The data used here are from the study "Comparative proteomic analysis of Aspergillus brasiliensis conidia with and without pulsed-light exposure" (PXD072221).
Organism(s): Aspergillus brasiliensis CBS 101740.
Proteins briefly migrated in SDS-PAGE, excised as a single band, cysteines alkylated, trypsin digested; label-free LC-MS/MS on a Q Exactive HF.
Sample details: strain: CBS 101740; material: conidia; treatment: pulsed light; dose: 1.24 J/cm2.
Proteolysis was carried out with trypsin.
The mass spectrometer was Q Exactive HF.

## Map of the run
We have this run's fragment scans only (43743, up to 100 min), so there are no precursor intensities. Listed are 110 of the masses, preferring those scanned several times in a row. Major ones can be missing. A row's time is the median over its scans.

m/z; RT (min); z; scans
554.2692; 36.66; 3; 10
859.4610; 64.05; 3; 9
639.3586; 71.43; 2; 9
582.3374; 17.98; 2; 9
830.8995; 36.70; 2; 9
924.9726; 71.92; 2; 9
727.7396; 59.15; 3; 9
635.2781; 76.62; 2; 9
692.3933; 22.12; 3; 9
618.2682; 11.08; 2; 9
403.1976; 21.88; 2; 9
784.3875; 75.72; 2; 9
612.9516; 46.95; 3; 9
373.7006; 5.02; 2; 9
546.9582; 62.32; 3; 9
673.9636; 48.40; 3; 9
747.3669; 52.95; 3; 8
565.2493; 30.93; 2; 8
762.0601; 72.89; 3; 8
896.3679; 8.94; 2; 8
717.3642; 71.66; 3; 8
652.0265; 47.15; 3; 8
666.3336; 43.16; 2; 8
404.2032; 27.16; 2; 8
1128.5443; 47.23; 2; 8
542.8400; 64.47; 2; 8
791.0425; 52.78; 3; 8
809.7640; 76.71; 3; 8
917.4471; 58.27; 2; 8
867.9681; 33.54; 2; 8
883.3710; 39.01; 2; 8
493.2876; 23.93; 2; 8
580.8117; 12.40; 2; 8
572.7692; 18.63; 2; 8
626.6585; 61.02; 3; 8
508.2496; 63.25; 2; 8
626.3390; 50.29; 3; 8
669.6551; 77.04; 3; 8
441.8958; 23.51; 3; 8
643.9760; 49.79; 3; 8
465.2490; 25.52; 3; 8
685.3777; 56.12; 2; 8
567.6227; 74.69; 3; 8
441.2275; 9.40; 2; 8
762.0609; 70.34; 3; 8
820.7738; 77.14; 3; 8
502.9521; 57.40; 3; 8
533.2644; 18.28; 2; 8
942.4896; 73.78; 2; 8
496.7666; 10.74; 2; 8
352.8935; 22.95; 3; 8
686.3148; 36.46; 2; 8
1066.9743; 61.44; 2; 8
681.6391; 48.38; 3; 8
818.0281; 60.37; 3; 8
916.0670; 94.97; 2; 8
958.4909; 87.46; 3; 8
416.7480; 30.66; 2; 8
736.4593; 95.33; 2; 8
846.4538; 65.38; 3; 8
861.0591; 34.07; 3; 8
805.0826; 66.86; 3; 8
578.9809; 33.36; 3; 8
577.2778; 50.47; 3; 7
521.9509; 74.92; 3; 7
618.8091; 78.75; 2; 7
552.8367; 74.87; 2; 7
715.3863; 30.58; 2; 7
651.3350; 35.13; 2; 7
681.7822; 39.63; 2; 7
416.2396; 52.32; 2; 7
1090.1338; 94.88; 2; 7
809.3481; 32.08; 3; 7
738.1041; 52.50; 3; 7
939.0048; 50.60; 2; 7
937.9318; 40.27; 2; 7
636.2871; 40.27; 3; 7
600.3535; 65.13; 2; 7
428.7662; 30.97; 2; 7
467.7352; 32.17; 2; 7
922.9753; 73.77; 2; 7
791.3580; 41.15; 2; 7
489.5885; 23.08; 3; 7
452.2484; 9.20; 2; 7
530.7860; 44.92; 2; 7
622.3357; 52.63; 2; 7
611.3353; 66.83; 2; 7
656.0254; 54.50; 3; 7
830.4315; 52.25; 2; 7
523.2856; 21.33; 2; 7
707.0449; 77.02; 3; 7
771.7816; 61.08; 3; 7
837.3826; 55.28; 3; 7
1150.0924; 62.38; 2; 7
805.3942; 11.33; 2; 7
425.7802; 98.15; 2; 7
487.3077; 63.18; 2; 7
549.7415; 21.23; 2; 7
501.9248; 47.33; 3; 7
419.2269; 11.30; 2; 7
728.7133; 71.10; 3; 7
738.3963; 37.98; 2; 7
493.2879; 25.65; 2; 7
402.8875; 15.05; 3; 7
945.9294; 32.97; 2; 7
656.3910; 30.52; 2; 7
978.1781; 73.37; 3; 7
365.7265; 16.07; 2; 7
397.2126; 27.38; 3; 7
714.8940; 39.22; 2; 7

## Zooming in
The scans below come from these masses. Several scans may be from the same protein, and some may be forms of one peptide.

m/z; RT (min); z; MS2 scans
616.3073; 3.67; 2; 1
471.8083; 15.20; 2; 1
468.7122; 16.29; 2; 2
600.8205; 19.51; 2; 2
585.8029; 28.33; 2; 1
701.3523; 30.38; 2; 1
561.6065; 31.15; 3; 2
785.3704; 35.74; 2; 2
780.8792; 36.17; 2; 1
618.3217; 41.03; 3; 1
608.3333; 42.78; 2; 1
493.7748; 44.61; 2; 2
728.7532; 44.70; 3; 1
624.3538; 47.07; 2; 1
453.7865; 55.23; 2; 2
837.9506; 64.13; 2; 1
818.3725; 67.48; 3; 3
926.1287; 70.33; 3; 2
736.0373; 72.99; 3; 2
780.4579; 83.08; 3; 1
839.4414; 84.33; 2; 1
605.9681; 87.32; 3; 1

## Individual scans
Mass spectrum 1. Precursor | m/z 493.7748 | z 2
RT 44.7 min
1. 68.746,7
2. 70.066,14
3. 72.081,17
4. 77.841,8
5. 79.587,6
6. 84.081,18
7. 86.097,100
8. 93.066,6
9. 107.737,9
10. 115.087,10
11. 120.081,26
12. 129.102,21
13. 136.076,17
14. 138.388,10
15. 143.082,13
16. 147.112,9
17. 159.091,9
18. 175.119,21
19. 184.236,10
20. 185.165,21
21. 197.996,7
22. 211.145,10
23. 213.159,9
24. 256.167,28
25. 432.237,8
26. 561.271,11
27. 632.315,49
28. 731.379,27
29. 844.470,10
Labelled peaks: y(1) +R 175.119, y(3) +WA 432.237, y(4) +E 561.271, y(5) +A 632.315, y(6) +V 731.379, y(7) +L 844.470, b(2) +AA 143.082, b(3) +L 256.167, a(2) 115.087, int. LV-CO 185.165, int. LV 213.159, V immonium 72.081, L/I immonium 86.097, W immonium 159.091
Possible peptides: {"AALVAEWAR": "very high"}

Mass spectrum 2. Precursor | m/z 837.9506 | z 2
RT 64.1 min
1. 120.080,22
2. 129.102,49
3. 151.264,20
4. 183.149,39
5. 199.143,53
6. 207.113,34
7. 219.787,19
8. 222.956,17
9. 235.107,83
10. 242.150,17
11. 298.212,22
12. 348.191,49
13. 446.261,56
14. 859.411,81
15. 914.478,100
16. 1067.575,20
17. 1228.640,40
Labelled peaks: y(4) 446.261, y(8) 914.478, y(12) 1228.640, b(2) +AY 235.107, b(3) +L 348.191, y(1)-H2O 129.102, a(2) 207.113
Possible peptides: {"AYLVGGSIPELEPTTK": "high"}

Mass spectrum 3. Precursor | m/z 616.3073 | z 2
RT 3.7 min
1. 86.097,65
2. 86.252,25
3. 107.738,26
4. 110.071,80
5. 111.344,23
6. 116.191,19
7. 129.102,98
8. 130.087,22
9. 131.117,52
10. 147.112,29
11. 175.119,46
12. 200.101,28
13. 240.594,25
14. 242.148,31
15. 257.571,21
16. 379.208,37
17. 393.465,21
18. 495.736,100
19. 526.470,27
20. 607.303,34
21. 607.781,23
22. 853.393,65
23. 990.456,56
Labelled peaks: y(1) +K 147.112, y(7) 853.393, y(8) +H 990.456, y(8)^2 495.736, b(2) +LQ 242.148, b(3) +H 379.208, y(1)-H2O 129.102, y(1)-NH3 130.087, precursor-H2O^2 607.303, precursor-NH3^2 607.781, L/I immonium 86.097, H immonium 110.071
Possible peptides: {"LQHYQEQSAK": "high"}

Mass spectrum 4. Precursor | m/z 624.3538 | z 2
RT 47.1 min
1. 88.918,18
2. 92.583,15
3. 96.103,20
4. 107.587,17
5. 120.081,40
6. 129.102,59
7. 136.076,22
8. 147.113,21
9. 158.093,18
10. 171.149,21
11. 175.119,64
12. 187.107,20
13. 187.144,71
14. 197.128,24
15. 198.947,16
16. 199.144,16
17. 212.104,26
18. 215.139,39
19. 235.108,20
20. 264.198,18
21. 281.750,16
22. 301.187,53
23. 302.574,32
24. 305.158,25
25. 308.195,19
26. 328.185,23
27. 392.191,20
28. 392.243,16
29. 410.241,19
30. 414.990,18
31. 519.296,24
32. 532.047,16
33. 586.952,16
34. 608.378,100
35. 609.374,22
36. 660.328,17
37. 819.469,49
Labelled peaks: y(1) +K 147.113, y(3) +PG 301.187, y(6) +PPL 608.378, y(8) +PN 819.469, y(8)^2 410.241, b(3) +VDL 328.185, y(1)-H2O 129.102, a(2) 187.107, int. PPL 308.195, int. PNPPL 519.296
Possible peptides: {"VDLTPNPPLPGK": "moderate"}

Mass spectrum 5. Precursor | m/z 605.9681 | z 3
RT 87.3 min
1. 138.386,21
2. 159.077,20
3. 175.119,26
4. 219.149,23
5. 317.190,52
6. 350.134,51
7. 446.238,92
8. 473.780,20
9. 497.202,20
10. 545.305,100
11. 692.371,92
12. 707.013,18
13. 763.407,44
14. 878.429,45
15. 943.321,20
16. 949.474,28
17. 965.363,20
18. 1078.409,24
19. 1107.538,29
Labelled peaks: y(1) +R 175.119, y(3) +AA 317.190, y(4) +E 446.238, y(5) +V 545.305, y(6) +F 692.371, y(7) +A 763.407, y(8) +D 878.429, y(9) +A 949.474, y(11) +SA 1107.538, b(3) +SDF 350.134, b(4) +F 497.202, int. SA 159.077
Possible peptides: {"SDFFLVSAADAFVEAAR": "very high"}

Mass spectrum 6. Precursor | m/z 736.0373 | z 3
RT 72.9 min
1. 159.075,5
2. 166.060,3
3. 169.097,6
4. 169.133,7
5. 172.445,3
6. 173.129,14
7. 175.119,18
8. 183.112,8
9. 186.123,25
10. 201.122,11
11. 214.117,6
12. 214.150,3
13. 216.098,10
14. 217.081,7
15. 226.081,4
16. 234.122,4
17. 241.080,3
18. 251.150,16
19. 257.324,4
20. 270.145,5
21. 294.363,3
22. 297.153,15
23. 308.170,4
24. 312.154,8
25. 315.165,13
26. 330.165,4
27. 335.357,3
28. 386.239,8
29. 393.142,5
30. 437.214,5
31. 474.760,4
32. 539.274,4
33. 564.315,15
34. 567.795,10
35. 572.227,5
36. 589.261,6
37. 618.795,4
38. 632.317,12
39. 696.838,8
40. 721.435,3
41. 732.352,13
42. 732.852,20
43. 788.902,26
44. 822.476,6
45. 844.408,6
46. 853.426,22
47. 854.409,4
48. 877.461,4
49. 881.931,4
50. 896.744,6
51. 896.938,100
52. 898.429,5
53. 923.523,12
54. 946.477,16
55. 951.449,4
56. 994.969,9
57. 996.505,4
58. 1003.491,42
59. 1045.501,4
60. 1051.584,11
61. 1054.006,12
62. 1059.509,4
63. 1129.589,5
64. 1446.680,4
Labelled peaks: y(1) +R 175.119, y(4) +LFE 564.315, y(7)^2 +LRD 474.760, y(9)^2 +GE 567.795, y(10)^2 +E 632.317, y(11)^2 +E 696.838, y(12)^2 +A 732.352, y(13)^2 +L 788.902, y(14)^2 +E 853.426, y(15)^2 +S 896.938, y(16)^2 +V 946.477, y(17)^2 +N 1003.491, y(18)^2 +T 1054.006, b(2) +VT 201.122, b(3) +N 315.165, y(12)-NH3 1446.680, y(14)-H2O^2 844.408, y(17)-NH3^2 994.969, y(18)-NH3^2 1045.501, b(2)-H2O 183.112, b(3)-H2O 297.153, a(2) 173.129, int. NV-CO 186.123, int. NV 214.117, int. TN 216.098, int. SE 217.081, int. SEL-H2O 312.154, int. SEL 330.165, y(12)^2 isotope 732.852
Possible peptides: {"VTNVSELAEEGELRDLFER": "very high"}

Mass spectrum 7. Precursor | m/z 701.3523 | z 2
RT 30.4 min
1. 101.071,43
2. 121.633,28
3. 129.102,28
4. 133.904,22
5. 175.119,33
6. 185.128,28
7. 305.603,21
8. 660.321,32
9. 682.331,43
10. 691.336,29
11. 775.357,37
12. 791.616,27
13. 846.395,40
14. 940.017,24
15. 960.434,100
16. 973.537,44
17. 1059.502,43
Labelled peaks: y(1) +R 175.119, y(6) 660.321, y(7) +D 775.357, y(8) +A 846.395, y(9) +N 960.434, y(10) +V 1059.502, Q immonium 101.071
Possible peptides: {"LTQVNADVADAER": "very high"}

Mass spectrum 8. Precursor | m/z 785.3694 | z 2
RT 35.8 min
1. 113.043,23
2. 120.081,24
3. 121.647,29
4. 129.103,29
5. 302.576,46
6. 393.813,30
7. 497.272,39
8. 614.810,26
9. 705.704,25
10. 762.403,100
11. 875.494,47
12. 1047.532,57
Labelled peaks: y(8) 762.403, y(9) +I 875.494, y(11) +GD 1047.532, F immonium 120.081
Possible peptides: {"FSC[Carbamidomethyl]QGDIGSGSVTVR": "low"}

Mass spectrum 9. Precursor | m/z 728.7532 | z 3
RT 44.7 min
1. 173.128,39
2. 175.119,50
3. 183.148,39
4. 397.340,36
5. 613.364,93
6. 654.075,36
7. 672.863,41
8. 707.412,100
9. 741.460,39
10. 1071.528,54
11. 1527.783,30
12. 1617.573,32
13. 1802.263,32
Labelled peaks: y(1) +R 175.119, y(5) 613.364, y(6) +K 741.460, b(11)^2 672.863, a(2) 173.128
Possible peptides: {"SIVKREELEIM[Oxidation]VKPLLDR": "low"}

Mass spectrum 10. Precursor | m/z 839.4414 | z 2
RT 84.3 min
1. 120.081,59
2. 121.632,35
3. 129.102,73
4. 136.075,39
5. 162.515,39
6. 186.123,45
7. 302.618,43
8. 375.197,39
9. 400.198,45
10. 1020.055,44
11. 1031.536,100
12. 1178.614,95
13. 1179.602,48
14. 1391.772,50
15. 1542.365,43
Labelled peaks: y(3) +AER 375.197, y(9) 1031.536, y(10) +F 1178.614, b(3) +VWN 400.198, F immonium 120.081
Possible peptides: {"VWNVFVETVLDAER picked at isotope +1": "moderate"}

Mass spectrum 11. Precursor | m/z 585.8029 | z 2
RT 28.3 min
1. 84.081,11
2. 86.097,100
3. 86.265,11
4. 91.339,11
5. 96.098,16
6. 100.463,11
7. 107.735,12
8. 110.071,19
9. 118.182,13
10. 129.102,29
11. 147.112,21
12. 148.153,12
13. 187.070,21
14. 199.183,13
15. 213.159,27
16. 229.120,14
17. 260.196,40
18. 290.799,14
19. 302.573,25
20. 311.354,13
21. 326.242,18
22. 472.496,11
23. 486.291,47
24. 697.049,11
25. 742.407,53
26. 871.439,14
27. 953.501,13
Labelled peaks: y(1) +K 147.112, y(2) +L 260.196, y(4) +PE 486.291, y(7) +GAQ 742.407, y(8) +E 871.439, b(2) +AD 187.070, y(1)-H2O 129.102, K-NH3 immonium 84.081, L/I immonium 86.097
Possible peptides: {"ADIEGAQPELK": "very high"}

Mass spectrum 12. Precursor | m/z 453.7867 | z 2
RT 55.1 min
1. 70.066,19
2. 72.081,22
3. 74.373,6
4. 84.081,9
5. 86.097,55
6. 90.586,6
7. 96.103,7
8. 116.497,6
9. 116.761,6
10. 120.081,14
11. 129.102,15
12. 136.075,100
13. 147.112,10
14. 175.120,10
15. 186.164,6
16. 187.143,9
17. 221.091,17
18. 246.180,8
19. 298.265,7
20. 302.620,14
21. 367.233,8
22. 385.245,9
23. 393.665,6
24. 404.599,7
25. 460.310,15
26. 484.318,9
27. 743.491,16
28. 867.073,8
Labelled peaks: y(1) +K 147.112, y(2) +V 246.180, y(4) +TL 460.310, y(7) +GLI 743.491, b(2) +YG 221.091, y(1)-H2O 129.102, int. GLIT 385.245, V immonium 72.081, K-NH3 immonium 84.081, L/I immonium 86.097, Y immonium 136.075
Possible peptides: {"YGLITLVK": "high"}

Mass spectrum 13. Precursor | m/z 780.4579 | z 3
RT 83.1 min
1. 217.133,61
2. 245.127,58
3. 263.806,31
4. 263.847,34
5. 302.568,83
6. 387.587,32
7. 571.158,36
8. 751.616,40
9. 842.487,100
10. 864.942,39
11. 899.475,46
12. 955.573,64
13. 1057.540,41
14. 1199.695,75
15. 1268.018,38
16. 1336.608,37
Labelled peaks: y(8) 842.487, y(9) +I 955.573, y(11) +PF 1199.695
Possible peptides: {"LKTQLENLSIPFISDLPVAIK": "low"}

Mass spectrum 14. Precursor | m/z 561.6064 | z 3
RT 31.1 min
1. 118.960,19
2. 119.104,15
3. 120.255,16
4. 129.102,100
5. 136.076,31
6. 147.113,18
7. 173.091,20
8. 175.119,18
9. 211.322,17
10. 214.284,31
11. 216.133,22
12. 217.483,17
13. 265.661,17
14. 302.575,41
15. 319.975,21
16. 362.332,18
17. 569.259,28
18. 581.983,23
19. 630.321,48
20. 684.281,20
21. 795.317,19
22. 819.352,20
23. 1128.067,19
Labelled peaks: y(1) +K 147.113, b(2) +KS 216.133, b(3)^2 +E 173.091, b(5) +ER 630.321, y(1)-H2O 129.102
Possible peptides: {"KSEERDEFESWIK": "high"}

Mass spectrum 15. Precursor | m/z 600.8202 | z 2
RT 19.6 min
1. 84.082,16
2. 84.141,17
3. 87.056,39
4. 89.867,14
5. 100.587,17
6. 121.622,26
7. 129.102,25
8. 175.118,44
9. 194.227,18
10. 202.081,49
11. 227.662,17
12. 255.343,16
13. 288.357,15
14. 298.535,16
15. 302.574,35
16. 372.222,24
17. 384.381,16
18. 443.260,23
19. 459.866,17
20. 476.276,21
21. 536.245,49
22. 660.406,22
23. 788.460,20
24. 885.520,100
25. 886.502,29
Labelled peaks: y(1) +R 175.118, y(6) 660.406, y(7) +Q 788.460, y(8) +P 885.520, y(8)^2 443.260, b(2) +NS 202.081, a(1) 87.056
Possible peptides: {"NSNPQAITTVR": "very high"}

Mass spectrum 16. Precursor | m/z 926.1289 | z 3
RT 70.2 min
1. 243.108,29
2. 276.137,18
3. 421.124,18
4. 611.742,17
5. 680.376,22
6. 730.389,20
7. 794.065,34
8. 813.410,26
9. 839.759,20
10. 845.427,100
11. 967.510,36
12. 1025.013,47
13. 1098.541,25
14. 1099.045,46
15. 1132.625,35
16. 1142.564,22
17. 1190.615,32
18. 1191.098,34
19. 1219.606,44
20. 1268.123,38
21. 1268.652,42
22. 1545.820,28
Labelled peaks: y(6) 730.389, y(9) +VFR 1132.625, y(11)^2 +NI 680.376, y(13) +GE 1545.820, y(17)^2 967.510, y(18)^2 +D 1025.013, y(19)^2 +F 1098.541, y(21)^2 +PS 1190.615, y(23)^3 +PG 845.427, b(3) +GNA 243.108, y(19)^2 isotope 1099.045
Possible peptides: {"GNAPGPSFDTTSVGENIVFRPSVNWK": "high"}

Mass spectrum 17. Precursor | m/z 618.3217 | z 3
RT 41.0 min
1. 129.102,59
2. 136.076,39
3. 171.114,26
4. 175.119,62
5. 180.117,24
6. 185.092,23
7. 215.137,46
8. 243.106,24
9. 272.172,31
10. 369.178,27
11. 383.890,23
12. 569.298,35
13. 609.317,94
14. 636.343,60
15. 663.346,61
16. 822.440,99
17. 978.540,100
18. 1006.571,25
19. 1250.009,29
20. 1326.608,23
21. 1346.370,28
Labelled peaks: none made
Possible peptides: none found

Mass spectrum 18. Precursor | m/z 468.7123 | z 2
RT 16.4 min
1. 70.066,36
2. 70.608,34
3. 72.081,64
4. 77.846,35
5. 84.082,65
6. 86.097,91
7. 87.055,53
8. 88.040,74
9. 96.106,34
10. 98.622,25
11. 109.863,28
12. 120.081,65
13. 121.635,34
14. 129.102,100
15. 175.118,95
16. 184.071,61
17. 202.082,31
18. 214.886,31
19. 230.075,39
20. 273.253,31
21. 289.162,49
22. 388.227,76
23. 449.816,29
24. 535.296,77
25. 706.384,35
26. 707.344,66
Labelled peaks: y(1) +R 175.118, y(2) +N 289.162, y(3) +V 388.227, y(4) +F 535.296, y(6) +GD 707.344, b(2) +ND 230.075, a(1) 87.055, a(2) 202.082, V immonium 72.081, D immonium 88.040, F immonium 120.081
Possible peptides: {"NDGDFVNR": "very high"}

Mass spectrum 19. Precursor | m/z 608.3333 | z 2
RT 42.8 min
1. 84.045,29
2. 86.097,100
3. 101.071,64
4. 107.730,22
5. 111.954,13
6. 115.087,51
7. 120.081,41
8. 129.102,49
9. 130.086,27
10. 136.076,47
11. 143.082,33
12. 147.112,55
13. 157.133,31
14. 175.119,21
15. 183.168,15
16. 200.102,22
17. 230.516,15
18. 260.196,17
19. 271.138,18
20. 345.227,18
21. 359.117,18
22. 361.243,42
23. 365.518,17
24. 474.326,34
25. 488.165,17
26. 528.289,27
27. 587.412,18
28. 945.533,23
Labelled peaks: y(1) +K 147.112, y(2) +L 260.196, y(3) +T 361.243, y(4) +L 474.326, y(5) +I 587.412, y(8) +NED 945.533, b(2) +AA 143.082, b(3) +Q 271.138, y(1)-H2O 129.102, y(1)-NH3 130.086, y(9)-H2O^2 528.289, a(2) 115.087, int. AQ 200.102, int. NED 359.117, E-H2O immonium 84.045, L/I immonium 86.097, Q immonium 101.071
Possible peptides: {"AAQNEDILTLK": "very high"}

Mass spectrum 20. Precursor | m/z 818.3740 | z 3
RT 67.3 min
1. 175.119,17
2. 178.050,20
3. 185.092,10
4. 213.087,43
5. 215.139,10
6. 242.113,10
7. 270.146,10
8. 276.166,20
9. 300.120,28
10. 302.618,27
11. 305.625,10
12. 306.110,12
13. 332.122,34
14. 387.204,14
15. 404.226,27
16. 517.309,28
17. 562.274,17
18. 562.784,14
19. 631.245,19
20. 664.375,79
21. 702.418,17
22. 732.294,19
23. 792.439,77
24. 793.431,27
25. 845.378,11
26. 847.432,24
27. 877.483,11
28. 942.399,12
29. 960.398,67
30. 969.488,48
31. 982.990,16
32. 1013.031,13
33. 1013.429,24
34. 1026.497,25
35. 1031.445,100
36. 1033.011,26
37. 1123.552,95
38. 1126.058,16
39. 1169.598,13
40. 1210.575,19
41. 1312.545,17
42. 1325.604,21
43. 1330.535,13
Labelled peaks: none made
Possible peptides: none found

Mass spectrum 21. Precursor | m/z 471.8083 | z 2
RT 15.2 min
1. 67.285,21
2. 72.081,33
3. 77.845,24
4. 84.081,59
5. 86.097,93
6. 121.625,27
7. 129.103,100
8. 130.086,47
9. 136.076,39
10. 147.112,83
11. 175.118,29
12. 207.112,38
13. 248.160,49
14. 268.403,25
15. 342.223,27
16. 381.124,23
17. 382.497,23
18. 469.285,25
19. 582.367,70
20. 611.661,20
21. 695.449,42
Labelled peaks: y(1) +K 147.112, y(2) +T 248.160, b(4) 469.285, b(5) +I 582.367, b(6) +L 695.449, y(1)-H2O 129.103, y(1)-NH3 130.086, a(3) 342.223, V immonium 72.081, K-NH3 immonium 84.081, L/I immonium 86.097
Possible peptides: {"NRVVILTK": "high"}

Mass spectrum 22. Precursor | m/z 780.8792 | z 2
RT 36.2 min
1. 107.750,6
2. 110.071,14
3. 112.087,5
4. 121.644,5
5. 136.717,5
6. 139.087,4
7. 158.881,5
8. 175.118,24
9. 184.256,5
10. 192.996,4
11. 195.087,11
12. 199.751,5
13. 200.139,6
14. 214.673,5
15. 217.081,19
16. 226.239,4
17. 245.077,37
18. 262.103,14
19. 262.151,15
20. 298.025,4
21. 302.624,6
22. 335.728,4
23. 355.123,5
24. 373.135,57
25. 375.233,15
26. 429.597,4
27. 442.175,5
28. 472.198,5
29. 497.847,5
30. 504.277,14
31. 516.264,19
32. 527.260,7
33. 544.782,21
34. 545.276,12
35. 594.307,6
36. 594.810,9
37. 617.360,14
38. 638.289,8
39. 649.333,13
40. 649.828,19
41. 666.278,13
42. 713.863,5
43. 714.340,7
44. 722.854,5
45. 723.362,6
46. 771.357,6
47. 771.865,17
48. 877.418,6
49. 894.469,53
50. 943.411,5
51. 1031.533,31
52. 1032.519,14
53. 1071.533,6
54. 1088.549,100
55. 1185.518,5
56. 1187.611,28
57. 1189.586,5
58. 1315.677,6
Labelled peaks: none made
Possible peptides: unassigned

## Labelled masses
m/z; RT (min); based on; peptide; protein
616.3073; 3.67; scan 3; LQHYQEQSAK; INT6
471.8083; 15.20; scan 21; NRVVILTK; NADP-dependent oxidoreductase domain-containing protein (A0A1L9UHC3)
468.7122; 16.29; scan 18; NDGDFVNR; NADP-dependent oxidoreductase domain-containing protein (A0A1L9UHC3)
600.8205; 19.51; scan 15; NSNPQAITTVR; Pre-mRNA-splicing ATP-dependent RNA helicase PRP28 (A0A1L9UHM7)
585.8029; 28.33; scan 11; ADIEGAQPELK; Carbamoyl phosphate synthase arginine-specific large chain, mitochondrial (A0A1L9UJQ2)
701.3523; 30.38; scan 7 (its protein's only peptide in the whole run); LTQVNADVADAER; PX domain-containing protein (A0A1L9USH8) (rests on one peptide)
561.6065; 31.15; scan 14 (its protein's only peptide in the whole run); KSEERDEFESWIK; Uncharacterized protein (A0A1L9USS4) (rests on one peptide)
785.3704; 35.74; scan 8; FSC[Carbamidomethyl]QGDIGSGSVTVR (uncertain); DNA sliding clamp PCNA (A0A1L9UTZ1), if the peptide is right
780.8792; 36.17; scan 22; unknown; -
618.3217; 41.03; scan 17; unknown; -
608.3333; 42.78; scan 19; AAQNEDILTLK; DNA sliding clamp PCNA (A0A1L9UTZ1)
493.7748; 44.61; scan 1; AALVAEWAR; Pre-mRNA-splicing ATP-dependent RNA helicase PRP28 (A0A1L9UHM7)
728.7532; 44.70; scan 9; SIVKREELEIM[Oxidation]VKPLLDR (uncertain); Uncharacterized protein (A0A1L9UPN0), if the peptide is right
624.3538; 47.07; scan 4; VDLTPNPPLPGK (uncertain); Phosphatidylglycerol/phosphatidylinositol transfer protein (A0A1L9UXG6), if the peptide is right
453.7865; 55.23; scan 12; YGLITLVK; Phosphatidylglycerol/phosphatidylinositol transfer protein (A0A1L9UXG6)
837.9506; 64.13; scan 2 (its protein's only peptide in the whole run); AYLVGGSIPELEPTTK; CN hydrolase domain-containing protein (A0A1L9UNH7) (rests on one peptide)
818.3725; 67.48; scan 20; unknown; -
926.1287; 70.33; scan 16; GNAPGPSFDTTSVGENIVFRPSVNWK; TIF35
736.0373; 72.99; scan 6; VTNVSELAEEGELRDLFER; TIF35
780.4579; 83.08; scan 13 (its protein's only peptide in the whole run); LKTQLENLSIPFISDLPVAIK (uncertain); NAD(P)H-hydrate epimerase (A0A1L9U8C8), if the peptide is right (rests on one peptide)
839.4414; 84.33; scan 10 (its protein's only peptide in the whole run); VWNVFVETVLDAER picked at isotope +1 (uncertain); SEY1, if the peptide is right (rests on one peptide)
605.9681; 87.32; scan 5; SDFFLVSAADAFVEAAR; INT6

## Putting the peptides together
- Scans 1 and 15: 2 peptides of Pre-mRNA-splicing ATP-dependent RNA helicase PRP28 (ASPBRDRAFT_55768, A0A1L9UHM7). These scans cover residues 50-60 and 420-428 of its 1395 residues.
- Scans 3 and 5: 2 peptides of Eukaryotic translation initiation factor 3 subunit E (INT6, A0A1L9UX28). These scans cover residues 108-117 and 349-365 of its 467 residues.
- Scans 6 and 16: 2 peptides of Eukaryotic translation initiation factor 3 subunit G (TIF35, A0A1L9UJK3). These scans cover residues 82-107 and 212-230 of its 288 residues.
- Scans 18 and 21: 2 peptides of NADP-dependent oxidoreductase domain-containing protein (ASPBRDRAFT_600124, A0A1L9UHC3). These scans cover residues 86-93 and 113-120 of its 348 residues.